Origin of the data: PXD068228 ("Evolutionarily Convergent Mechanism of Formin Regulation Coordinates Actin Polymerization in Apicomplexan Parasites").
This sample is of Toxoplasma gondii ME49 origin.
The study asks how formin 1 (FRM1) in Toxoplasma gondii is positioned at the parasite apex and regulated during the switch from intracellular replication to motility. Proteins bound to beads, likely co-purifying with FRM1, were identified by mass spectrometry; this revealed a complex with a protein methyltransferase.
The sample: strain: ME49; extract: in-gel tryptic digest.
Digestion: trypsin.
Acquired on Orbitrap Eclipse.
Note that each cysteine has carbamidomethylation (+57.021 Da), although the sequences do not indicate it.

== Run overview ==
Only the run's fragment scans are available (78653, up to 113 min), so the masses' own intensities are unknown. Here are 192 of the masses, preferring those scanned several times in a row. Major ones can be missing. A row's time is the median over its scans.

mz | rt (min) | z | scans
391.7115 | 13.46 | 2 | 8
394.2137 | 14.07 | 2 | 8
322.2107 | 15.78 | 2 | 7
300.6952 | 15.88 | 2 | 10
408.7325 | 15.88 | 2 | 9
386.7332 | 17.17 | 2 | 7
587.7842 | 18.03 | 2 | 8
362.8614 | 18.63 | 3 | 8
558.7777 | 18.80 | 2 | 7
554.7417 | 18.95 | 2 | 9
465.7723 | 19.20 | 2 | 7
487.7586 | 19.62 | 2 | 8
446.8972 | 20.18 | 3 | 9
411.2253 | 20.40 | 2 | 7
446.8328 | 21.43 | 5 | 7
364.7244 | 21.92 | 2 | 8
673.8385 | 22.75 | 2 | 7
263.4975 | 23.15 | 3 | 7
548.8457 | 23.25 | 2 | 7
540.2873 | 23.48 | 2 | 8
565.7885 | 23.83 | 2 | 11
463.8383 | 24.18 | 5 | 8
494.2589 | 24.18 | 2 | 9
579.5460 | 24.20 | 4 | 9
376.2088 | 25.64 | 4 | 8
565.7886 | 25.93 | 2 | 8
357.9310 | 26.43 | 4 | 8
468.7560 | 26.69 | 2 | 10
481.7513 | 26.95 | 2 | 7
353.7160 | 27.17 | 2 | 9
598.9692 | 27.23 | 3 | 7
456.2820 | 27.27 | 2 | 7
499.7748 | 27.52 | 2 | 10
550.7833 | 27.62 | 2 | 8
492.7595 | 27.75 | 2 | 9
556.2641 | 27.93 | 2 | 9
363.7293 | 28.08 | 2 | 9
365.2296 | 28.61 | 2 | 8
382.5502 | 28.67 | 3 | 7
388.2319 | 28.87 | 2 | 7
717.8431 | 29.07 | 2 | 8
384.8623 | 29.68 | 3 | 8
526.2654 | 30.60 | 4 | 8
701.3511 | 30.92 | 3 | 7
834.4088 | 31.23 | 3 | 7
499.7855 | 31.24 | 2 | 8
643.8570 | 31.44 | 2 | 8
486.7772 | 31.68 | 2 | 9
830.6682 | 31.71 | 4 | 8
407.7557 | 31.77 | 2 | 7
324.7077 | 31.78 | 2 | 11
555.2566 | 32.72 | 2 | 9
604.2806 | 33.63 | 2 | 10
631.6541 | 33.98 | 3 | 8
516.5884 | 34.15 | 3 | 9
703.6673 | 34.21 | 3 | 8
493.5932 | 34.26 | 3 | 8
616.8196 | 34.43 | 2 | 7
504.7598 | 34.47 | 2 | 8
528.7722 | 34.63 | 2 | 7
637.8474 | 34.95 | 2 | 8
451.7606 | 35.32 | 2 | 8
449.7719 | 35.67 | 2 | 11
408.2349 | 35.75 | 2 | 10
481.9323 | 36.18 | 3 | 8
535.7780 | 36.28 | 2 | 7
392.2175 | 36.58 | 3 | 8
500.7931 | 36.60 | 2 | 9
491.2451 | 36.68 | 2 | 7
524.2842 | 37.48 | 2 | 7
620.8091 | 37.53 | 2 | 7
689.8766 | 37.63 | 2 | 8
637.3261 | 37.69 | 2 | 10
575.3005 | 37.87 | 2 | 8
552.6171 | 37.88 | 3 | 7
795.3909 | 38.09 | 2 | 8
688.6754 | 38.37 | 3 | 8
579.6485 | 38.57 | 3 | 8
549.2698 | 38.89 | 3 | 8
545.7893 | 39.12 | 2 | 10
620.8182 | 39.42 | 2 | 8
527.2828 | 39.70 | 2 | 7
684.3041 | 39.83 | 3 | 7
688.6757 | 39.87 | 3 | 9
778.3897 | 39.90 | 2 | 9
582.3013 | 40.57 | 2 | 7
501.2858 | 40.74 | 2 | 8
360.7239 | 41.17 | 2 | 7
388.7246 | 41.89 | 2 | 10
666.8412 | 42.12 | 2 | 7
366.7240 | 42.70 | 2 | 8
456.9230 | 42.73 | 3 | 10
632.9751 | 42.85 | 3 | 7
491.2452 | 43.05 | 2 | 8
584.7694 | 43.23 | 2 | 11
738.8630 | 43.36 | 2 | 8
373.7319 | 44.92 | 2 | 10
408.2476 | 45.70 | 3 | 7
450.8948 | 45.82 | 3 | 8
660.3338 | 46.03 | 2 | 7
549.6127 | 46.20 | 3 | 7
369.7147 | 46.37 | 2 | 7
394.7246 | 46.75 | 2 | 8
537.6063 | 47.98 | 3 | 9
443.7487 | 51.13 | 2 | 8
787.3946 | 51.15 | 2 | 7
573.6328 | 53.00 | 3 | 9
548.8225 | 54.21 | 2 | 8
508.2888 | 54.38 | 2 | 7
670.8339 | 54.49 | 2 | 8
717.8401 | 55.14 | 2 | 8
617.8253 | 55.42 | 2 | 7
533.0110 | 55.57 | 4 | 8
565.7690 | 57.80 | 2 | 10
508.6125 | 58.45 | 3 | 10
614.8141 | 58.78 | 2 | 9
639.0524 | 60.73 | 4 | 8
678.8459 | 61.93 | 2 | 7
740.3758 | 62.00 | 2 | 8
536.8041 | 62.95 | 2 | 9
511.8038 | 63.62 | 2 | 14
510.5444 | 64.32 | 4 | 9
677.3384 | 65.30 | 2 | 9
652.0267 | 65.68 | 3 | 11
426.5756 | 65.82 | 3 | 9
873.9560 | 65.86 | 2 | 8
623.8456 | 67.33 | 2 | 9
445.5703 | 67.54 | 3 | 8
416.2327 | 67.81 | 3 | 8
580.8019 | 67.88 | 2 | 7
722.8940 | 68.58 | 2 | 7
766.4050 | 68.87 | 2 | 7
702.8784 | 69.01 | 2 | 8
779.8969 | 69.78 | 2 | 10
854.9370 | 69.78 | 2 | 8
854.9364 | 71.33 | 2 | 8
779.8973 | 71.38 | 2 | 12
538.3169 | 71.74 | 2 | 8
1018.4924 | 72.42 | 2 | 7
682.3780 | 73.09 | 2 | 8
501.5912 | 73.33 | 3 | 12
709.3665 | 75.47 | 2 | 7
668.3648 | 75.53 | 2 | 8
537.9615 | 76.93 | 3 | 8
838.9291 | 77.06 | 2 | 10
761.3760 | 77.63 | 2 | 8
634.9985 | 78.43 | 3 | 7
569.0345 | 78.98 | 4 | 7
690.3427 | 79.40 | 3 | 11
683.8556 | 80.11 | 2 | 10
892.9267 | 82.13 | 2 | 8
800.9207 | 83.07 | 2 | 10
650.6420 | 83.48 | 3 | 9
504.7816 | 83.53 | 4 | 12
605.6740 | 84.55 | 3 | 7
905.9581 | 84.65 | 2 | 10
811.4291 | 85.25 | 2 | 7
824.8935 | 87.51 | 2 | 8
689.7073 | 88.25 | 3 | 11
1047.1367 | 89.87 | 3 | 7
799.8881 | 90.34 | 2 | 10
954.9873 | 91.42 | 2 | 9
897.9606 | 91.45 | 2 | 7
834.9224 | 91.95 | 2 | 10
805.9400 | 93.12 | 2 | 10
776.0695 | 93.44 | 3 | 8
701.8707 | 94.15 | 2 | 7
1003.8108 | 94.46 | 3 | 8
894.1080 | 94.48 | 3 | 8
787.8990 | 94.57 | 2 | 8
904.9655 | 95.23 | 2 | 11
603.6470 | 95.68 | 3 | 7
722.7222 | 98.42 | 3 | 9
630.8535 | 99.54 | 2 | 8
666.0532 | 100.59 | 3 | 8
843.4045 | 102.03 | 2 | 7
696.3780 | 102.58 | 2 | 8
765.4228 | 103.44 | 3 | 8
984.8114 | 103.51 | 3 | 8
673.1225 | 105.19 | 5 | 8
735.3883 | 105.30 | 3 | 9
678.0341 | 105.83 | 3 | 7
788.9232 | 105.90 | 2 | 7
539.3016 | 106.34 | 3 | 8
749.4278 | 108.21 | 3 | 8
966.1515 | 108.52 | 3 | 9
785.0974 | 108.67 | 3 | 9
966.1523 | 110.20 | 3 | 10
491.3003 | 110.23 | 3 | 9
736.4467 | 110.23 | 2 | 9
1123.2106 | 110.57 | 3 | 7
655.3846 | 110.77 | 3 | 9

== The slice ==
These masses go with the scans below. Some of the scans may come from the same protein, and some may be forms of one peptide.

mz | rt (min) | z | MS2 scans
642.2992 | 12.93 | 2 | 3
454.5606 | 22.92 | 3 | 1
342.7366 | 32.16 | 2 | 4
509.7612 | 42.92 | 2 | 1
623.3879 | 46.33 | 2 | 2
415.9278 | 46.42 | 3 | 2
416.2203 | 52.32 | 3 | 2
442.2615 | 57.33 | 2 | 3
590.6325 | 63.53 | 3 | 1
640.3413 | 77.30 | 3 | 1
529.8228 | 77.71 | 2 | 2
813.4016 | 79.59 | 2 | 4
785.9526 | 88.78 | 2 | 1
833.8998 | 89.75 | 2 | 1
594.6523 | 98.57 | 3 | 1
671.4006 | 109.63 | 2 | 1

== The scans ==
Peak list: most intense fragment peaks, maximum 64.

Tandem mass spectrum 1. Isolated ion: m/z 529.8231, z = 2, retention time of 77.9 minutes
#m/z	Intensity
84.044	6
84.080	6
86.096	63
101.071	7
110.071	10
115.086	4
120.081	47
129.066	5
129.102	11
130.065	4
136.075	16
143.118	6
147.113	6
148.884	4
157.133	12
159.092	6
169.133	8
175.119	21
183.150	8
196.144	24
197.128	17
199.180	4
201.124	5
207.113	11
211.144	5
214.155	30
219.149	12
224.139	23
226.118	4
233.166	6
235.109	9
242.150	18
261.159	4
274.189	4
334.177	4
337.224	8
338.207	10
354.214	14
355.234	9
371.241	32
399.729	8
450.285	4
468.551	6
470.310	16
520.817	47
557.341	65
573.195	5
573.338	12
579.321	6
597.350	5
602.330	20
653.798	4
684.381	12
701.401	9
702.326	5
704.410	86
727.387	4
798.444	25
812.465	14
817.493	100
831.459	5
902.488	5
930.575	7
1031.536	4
Ion assignments:
175.12 y1 +R
274.19 y2 +V
371.24 y3 +P
470.31 y4 +V
557.34 y5 +S
704.41 y6 +F
817.49 y7 +L
930.58 y8 +L
242.15 b2 +QL
355.23 b3 +L
354.21 y3-NH3
224.14 b2-H2O
337.22 b3-H2O
338.21 b3-NH3
101.07 a1
214.16 a2
520.82 p-H2O(2+)
169.13 internal VP-CO
197.13 internal VP
207.11 internal FS-CO
233.17 internal LF-CO
235.11 internal FS
261.16 internal LF
334.18 internal FSV
84.04 imm Q-NH3
86.10 imm L/I
120.08 imm F
Sequence: QLLFSVPVR - confident

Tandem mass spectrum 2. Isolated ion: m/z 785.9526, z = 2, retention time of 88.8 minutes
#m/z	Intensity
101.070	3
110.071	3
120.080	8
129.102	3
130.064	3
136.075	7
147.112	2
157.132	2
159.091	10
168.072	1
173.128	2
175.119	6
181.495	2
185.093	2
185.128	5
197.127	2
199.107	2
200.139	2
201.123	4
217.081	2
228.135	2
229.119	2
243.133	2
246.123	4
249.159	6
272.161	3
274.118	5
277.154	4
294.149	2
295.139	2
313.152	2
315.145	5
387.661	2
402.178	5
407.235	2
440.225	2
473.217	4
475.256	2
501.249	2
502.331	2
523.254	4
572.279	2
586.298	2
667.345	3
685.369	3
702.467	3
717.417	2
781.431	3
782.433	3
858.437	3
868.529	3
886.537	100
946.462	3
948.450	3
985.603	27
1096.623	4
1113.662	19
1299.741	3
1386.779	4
Ion assignments:
175.12 y1 +R
502.33 y4 +LIT
886.54 y8
985.60 y9 +V
1113.66 y10 +Q
1299.74 y11 +W
1386.78 y12 +S
185.13 b2 +IA
272.16 b3 +S
586.30 b5 +WQ
685.37 b6 +V
868.53 y8-H2O
440.23 b4-H2O
157.13 a2
173.13 internal SI-CO
185.09 internal PS
197.13 internal VP
200.14 internal QV-CO
201.12 internal SI
228.14 internal QV
246.12 internal SW-CO
274.12 internal SW
315.15 internal WQ
402.18 internal SWQ
473.22 internal ASWQ
501.25 internal SWQV
101.07 imm Q
159.09 imm W
Sequence: IASWQVPSSILITR - confident

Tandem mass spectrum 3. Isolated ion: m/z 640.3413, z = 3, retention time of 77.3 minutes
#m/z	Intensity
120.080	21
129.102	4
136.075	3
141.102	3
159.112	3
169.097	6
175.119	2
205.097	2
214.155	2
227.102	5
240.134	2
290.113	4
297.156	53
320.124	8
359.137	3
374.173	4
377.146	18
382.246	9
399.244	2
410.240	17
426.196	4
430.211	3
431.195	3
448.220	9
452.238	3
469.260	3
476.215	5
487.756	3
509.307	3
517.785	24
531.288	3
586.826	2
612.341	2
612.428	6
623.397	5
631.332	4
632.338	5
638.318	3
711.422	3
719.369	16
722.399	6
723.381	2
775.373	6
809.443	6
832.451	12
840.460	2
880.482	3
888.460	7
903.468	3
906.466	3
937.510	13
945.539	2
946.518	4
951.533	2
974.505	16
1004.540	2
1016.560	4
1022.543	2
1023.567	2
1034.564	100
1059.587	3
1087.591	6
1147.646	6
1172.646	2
Ion assignments:
612.34 y5
711.42 y6 +V
840.46 y7 +E
937.51 y8 +P
469.26 y8(2+)
1034.56 y9 +P
517.79 y9(2+)
1147.65 y10 +I
722.40 y13(2+) +PAQ
320.12 b3 +DGF
377.15 b4 +G
476.22 b5 +V
129.10 y1-H2O
1016.56 y9-H2O
359.14 b4-H2O
448.22 a5
141.10 internal PA-CO
169.10 internal PA
205.10 internal GF
227.10 internal PE
297.16 internal PAQ
410.24 internal PAQI
638.32 internal PPEVSQ
120.08 imm F
Sequence: DGFGVPAQIPPEVSQHIK - confident

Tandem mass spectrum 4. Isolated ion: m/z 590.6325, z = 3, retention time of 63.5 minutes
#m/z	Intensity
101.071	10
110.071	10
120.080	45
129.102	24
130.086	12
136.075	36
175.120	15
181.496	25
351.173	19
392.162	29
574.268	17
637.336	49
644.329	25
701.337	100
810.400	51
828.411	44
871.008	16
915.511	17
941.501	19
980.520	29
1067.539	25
Ion assignments:
701.34 y5
351.17 y5(2+)
644.33 b6
828.41 b8 +PS
941.50 b9 +L
129.10 y1-H2O
130.09 y1-NH3
637.34 y5-CH4SO
810.40 b8-H2O
101.07 imm Q
120.08 imm F
136.08 imm Y
Sequence: KLADDTPSLQPFM(+15.99)YK - probable

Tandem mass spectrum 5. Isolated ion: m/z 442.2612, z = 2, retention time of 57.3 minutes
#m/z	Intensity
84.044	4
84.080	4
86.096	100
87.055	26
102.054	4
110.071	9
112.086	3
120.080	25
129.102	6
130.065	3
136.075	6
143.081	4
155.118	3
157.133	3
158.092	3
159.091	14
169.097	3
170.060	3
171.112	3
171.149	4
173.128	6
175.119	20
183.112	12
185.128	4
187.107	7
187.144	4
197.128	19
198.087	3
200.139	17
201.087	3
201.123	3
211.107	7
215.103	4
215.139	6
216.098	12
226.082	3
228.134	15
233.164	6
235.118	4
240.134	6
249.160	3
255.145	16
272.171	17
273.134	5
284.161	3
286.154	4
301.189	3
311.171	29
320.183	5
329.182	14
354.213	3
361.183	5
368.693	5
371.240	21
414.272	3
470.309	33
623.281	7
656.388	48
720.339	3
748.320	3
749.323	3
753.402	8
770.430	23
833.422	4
Ion assignments:
175.12 y1 +R
272.17 y2 +P
371.24 y3 +V
470.31 y4 +V
656.39 y5 +W
770.43 y6 +N
228.13 b2 +IN
158.09 y1-NH3
255.15 y2-NH3
354.21 y3-NH3
320.18 y5-NH3(2+)
753.40 y6-NH3
211.11 b2-NH3
200.14 a2
197.13 internal VP
286.15 internal WV
86.10 imm L/I
87.06 imm N
112.09 imm R-NH3
159.09 imm W
Sequence: INWVVPR - confident

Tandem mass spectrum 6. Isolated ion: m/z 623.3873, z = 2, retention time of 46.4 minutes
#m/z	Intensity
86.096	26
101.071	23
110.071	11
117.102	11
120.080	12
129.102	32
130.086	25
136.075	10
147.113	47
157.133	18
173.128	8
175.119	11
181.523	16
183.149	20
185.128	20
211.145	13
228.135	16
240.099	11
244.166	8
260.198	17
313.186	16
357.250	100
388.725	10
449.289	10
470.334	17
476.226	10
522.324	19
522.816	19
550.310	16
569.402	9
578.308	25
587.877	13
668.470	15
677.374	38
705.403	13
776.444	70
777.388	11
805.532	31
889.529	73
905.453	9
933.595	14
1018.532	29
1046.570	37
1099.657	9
Ion assignments:
147.11 y1 +K
260.20 y2 +L
357.25 y3 +P
470.33 y4 +I
569.40 y5 +V
668.47 y6 +V
805.53 y7 +H
933.60 y8 +Q
587.88 y10(2+) +LQ
185.13 b2 +AL
313.19 b3 +Q
578.31 b5 +QH
677.37 b6 +V
776.44 b7 +V
388.73 b7(2+)
889.53 b8 +I
1099.66 b10 +PL
129.10 y1-H2O
130.09 y1-NH3
522.82 y9-NH3(2+)
157.13 a2
550.31 a5
183.15 internal IP-CO
211.15 internal IP
449.29 internal HVVI
86.10 imm L/I
101.07 imm Q
110.07 imm H
Sequence: ALQQHVVIPLK - confident

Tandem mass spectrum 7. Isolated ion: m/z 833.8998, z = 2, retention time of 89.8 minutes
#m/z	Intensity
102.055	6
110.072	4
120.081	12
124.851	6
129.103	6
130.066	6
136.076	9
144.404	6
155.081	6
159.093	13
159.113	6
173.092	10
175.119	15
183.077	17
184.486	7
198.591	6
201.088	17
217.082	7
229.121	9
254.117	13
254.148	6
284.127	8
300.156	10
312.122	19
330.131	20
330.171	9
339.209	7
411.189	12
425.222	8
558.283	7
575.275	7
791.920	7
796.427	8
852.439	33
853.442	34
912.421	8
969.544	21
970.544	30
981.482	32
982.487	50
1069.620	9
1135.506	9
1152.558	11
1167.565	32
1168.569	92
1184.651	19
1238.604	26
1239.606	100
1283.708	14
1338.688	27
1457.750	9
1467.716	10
Ion assignments:
175.12 y1 +R
425.22 y3 +SY
852.44 y7
981.48 y8 +E
1167.57 y9 +W
1238.60 y10 +A
201.09 b2 +EA
330.13 b3 +E
575.28 y9-H2O(2+)
183.08 b2-H2O
312.12 b3-H2O
411.19 b4-H2O
102.06 a1
173.09 a2
300.16 internal AEV
136.08 imm Y
159.09 imm W
853.44 y7 13C
Sequence: EAEVAWEGAWLSYR - confident

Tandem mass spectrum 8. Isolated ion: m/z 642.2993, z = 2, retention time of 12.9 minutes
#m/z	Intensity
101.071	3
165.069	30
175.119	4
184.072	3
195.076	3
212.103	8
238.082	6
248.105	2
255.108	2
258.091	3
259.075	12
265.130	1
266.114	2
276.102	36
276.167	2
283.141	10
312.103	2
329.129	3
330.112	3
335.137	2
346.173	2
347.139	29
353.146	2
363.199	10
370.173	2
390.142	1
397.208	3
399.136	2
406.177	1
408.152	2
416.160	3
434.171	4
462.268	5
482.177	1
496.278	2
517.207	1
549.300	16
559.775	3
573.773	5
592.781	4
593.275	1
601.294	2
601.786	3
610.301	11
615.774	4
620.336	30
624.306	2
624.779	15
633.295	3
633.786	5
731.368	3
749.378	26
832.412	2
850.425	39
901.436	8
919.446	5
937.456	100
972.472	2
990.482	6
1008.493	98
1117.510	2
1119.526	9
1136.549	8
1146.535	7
Ion assignments:
175.12 y1 +R
276.17 y2 +T
363.20 y3 +S
462.27 y4 +V
549.30 y5 +S
620.34 y6 +A
749.38 y7 +E
850.43 y8 +T
937.46 y9 +S
1008.49 y10 +A
1136.55 y11 +Q
276.10 b2 +M(+15.99)Q
347.14 b3 +A
434.17 b4 +S
346.17 y3-NH3
731.37 y7-H2O
832.41 y8-H2O
919.45 y9-H2O
990.48 y10-H2O
1119.53 y11-NH3
559.78 y11-H2O(2+)
212.10 b2-CH4SO
258.09 b2-H2O
259.08 b2-NH3
283.14 b3-CH4SO
329.13 b3-H2O
330.11 b3-NH3
370.17 b4-CH4SO
416.16 b4-H2O
517.21 b5-H2O
248.11 a2
406.18 a4
610.30 p-CH4SO(2+)
633.30 p-H2O(2+)
633.79 p-NH3(2+)
101.07 imm Q
Sequence: M(+15.99)QASTEASVSTR - confident

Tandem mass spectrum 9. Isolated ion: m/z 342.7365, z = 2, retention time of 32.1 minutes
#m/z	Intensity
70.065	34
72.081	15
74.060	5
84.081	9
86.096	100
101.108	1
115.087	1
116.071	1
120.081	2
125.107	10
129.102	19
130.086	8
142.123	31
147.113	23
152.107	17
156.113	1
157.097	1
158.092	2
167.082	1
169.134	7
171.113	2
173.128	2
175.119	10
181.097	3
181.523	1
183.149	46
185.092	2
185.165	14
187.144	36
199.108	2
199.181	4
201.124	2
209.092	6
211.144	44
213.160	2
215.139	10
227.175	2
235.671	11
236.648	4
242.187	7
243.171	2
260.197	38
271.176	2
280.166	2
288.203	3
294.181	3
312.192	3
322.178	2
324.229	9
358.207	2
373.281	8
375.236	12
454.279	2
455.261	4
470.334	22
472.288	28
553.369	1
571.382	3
Ion assignments: -
Sequence: unassigned

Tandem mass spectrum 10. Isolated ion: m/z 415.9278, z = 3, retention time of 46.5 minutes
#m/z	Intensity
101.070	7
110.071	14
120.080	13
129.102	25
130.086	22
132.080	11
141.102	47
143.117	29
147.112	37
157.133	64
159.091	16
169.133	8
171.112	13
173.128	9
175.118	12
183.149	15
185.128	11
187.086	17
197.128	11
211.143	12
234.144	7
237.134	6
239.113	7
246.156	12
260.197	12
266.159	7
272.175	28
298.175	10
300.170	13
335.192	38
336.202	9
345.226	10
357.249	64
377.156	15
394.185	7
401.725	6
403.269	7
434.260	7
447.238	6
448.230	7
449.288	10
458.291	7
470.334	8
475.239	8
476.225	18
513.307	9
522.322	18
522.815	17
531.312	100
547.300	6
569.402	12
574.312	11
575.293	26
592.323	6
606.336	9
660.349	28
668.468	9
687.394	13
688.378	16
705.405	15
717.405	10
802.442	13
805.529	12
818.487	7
The same neutral mass as scan 6, in a different charge state and at about the same time. Recurring here: that scan's b2, y1, y2, y3, y4, y5, y6 and y7.
Ion assignments:
147.11 y1 +K
260.20 y2 +L
357.25 y3 +P
470.33 y4 +I
569.40 y5 +V
668.47 y6 +V
805.53 y7 +H
403.27 y7(2+)
185.13 b2 +AL
129.10 y1-H2O
130.09 y1-NH3
522.82 y9-NH3(2+)
660.35 b6-NH3
157.13 a2
336.20 internal HVV
394.19 internal QQH
449.29 internal HVVI
101.07 imm Q
110.07 imm H
Sequence: ALQQHVVIPLK - confident

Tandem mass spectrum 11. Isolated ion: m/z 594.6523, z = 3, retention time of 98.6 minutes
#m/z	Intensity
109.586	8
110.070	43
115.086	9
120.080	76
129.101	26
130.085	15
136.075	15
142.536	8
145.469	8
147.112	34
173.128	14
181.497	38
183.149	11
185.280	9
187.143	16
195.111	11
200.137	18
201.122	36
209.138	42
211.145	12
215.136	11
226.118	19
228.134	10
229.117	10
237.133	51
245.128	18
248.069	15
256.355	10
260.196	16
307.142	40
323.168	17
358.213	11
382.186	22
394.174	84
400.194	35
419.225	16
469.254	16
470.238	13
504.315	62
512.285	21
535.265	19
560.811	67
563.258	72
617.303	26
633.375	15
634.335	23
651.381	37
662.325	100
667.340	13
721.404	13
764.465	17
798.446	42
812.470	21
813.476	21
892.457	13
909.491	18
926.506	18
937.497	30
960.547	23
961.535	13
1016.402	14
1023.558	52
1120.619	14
Ion assignments:
147.11 y1 +K
260.20 y2 +L
504.32 y4 +PF
651.38 y5 +F
798.45 y6 +F
926.51 y7 +Q
1023.56 y8 +P
512.29 y8(2+)
1120.62 y9 +P
560.81 y9(2+)
237.13 b2 +HV
400.19 b3 +Y
563.26 b4 +Y
662.33 b5 +V
129.10 y1-H2O
130.09 y1-NH3
909.49 y7-NH3
382.19 b3-H2O
209.14 a2
535.27 a4
634.34 a5
195.11 internal PP
226.12 internal PQ
245.13 internal FP
323.17 internal PPQ
358.21 internal PFL
470.24 internal PPQF
617.30 internal PPQFF
110.07 imm H
120.08 imm F
136.08 imm Y
Sequence: HVYYVPPQFFPFLK - confident

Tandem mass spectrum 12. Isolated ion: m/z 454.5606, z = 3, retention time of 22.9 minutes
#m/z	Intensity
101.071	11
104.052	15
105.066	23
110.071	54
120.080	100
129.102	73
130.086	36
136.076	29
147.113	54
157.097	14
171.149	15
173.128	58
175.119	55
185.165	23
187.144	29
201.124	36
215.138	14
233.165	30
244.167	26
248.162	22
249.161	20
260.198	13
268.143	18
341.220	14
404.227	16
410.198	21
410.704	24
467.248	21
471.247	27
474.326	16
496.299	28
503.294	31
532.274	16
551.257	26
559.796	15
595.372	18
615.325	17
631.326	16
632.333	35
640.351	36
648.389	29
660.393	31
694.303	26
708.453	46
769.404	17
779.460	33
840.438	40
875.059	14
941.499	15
Ion assignments:
175.12 y1 +R
404.23 y3 +QT
503.29 y4 +V
640.35 y5 +H
769.40 y6 +E
840.44 y7 +A
471.25 y8(2+) +T
551.26 y9(2+) +C
233.17 a2
101.07 imm Q
110.07 imm H
120.08 imm F
Sequence: FLCTAEHVQTR - confident

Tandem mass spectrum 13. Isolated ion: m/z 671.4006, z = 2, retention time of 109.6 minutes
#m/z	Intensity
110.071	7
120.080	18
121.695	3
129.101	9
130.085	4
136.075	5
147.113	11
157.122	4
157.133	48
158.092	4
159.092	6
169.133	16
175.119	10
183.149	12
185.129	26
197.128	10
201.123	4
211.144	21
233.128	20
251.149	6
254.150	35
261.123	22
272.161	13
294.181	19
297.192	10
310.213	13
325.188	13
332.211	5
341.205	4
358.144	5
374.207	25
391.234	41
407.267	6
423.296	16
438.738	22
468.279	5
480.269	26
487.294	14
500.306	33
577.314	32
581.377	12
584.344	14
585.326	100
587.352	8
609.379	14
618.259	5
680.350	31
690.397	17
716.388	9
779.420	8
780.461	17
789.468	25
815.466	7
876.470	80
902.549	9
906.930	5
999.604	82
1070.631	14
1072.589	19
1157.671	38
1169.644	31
Ion assignments:
147.11 y1 +K
294.18 y2 +F
391.23 y3 +P
577.31 y4 +W
690.40 y5 +I
789.47 y6 +V
902.55 y7 +L
999.60 y8 +P
500.31 y8(2+)
1070.63 y9 +A
1157.67 y10 +S
185.13 b2 +AL
272.16 b3 +S
129.10 y1-H2O
130.09 y1-NH3
374.21 y3-NH3
254.15 b3-H2O
325.19 b4-H2O
157.13 a2
183.15 internal PL-CO
201.12 internal LS
211.14 internal PL
310.21 internal PLV
423.30 internal PLVI
609.38 internal PLVIW
120.08 imm F
159.09 imm W
Sequence: ALSAPLVIWPFK - confident

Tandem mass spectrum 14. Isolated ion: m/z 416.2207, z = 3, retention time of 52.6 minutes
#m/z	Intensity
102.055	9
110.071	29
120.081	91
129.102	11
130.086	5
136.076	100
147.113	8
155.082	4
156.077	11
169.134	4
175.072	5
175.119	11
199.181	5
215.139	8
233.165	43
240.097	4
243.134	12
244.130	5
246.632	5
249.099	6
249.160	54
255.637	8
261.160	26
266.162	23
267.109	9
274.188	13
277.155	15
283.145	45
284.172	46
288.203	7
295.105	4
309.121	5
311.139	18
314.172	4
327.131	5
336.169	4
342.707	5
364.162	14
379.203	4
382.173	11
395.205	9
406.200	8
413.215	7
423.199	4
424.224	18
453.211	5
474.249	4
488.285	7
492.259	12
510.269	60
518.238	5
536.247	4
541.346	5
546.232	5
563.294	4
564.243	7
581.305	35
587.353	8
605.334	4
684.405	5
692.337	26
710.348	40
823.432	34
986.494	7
Ion assignments:
147.11 y1 +K
284.17 y2 +H
413.22 y3 +E
510.27 y4 +P
255.64 y4(2+)
581.31 y5 +A
710.35 y6 +E
823.43 y7 +L
986.49 y8 +Y
261.16 b2 +LF
424.22 b3 +Y
129.10 y1-H2O
130.09 y1-NH3
266.16 y2-H2O
395.21 y3-H2O
492.26 y4-H2O
246.63 y4-H2O(2+)
563.29 y5-H2O
692.34 y6-H2O
233.17 a2
215.14 internal LE-CO
243.13 internal LE
249.10 internal EH-H2O
249.16 internal YL-CO
267.11 internal EH
277.16 internal YL
283.15 internal FY-CO
311.14 internal FY
314.17 internal LEA
364.16 internal PEH
406.20 internal YLE
102.06 imm E
110.07 imm H
120.08 imm F
136.08 imm Y
Sequence: LFYLEAPEHK - confident

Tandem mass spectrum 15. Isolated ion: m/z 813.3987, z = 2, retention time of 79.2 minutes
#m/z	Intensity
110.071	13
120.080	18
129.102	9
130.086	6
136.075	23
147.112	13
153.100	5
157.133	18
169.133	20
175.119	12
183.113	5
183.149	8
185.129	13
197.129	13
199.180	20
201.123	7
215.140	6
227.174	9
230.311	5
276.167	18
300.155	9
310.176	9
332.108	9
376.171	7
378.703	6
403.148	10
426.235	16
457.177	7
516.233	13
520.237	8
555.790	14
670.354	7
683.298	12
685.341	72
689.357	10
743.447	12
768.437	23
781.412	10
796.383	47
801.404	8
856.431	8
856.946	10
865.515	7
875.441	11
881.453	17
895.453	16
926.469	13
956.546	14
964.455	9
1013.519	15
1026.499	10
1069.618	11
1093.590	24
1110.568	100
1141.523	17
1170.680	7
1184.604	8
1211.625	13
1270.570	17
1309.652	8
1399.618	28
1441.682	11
Ion assignments:
147.11 y1 +K
310.18 y2 +Y
685.34 y5 +PFM
926.47 y7 +LQ
1013.52 y8 +S
1110.57 y9 +P
555.79 y9(2+)
1211.63 y10 +T
1441.68 y12 +DD
185.13 b2 +LA
300.16 b3 +D
516.23 b5 +DT
129.10 y1-H2O
130.09 y1-NH3
796.38 y6-NH3
157.13 a2
183.11 internal SL-H2O
201.12 internal SL
332.11 internal DDT
376.17 internal PFM
403.15 internal ADDT
426.24 internal PSLQ
670.35 internal PSLQPF
120.08 imm F
136.08 imm Y
Sequence: LADDTPSLQPFMYK - confident

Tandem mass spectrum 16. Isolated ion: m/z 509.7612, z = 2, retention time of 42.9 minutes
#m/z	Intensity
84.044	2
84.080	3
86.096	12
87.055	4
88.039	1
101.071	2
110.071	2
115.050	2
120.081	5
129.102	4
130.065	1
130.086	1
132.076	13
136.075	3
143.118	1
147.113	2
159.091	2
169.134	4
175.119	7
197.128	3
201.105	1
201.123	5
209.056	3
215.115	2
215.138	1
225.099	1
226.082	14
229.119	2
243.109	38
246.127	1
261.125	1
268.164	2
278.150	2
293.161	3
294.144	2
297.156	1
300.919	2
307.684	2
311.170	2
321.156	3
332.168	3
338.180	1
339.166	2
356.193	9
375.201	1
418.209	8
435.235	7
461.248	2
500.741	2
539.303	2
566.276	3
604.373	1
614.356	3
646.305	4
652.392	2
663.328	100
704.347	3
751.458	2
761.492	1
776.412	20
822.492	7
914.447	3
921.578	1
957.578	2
Ion assignments:
175.12 y1 +R
338.18 y2 +Y
435.24 y3 +P
566.28 y4 +M
663.33 y5 +P
332.17 y5(2+)
776.41 y6 +I
243.11 b2 +NQ
356.19 b3 +I
321.16 y2-NH3
418.21 y3-NH3
646.31 y5-NH3
225.10 b2-H2O
226.08 b2-NH3
339.17 b3-NH3
87.06 a1
215.12 a2
261.13 internal PY
84.04 imm Q-NH3
86.10 imm L/I
101.07 imm Q
136.08 imm Y
Sequence: NQIPMPYR - confident

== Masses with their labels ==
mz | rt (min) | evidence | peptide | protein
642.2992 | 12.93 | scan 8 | M(+15.99)QASTEASVSTR | Transmembrane protein (A0A125YZ88)
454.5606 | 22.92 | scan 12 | FLCTAEHVQTR | Sma protein (S8ETH3)
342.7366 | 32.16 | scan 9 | not assigned | -
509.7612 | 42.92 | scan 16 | NQIPMPYR | Transmembrane protein (A0A125YS26)
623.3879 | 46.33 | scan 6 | ALQQHVVIPLK | Transmembrane protein (A0A125YZ88)
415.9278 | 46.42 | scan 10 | ALQQHVVIPLK | Transmembrane protein (A0A125YZ88)
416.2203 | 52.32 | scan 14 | LFYLEAPEHK | Transmembrane protein (A0A125YS26)
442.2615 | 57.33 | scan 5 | INWVVPR | Transmembrane protein (A0A125YS26)
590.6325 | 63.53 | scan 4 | KLADDTPSLQPFM(+15.99)YK | Transmembrane protein (A0A125YS26)
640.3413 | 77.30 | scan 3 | DGFGVPAQIPPEVSQHIK | Transmembrane protein (A0A125YS26)
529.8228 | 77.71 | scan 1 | QLLFSVPVR | Sma protein (S8ETH3)
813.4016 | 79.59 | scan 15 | LADDTPSLQPFMYK | Transmembrane protein (A0A125YS26)
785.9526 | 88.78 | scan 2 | IASWQVPSSILITR | Sma protein (S8ETH3)
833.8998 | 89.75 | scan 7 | EAEVAWEGAWLSYR | Transmembrane protein (A0A125YS26)
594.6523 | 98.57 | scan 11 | HVYYVPPQFFPFLK | Transmembrane protein (A0A125YS26)
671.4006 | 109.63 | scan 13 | ALSAPLVIWPFK | Sma protein (S8ETH3)

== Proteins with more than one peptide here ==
- Scans 1, 2, 12 and 13: 4 peptides of Sma protein (TGME49_316730, S8ETH3). These scans cover residues 196-207, 311-319, 721-731 and 776-789 of its 2746 residues.
- Scans 3, 4, 5, 7, 11, 14, 15 and 16: 8 peptides of Transmembrane protein (TGME49_229920, A0A125YS26). These scans cover residues 143-189, 216-223, 231-244 and 287-303 of its 307 residues.
- Scans 6, 8 and 10: 2 peptides of Transmembrane protein (TGME49_216180, A0A125YZ88). These scans cover residues 113-123 and 133-144 of its 147 residues.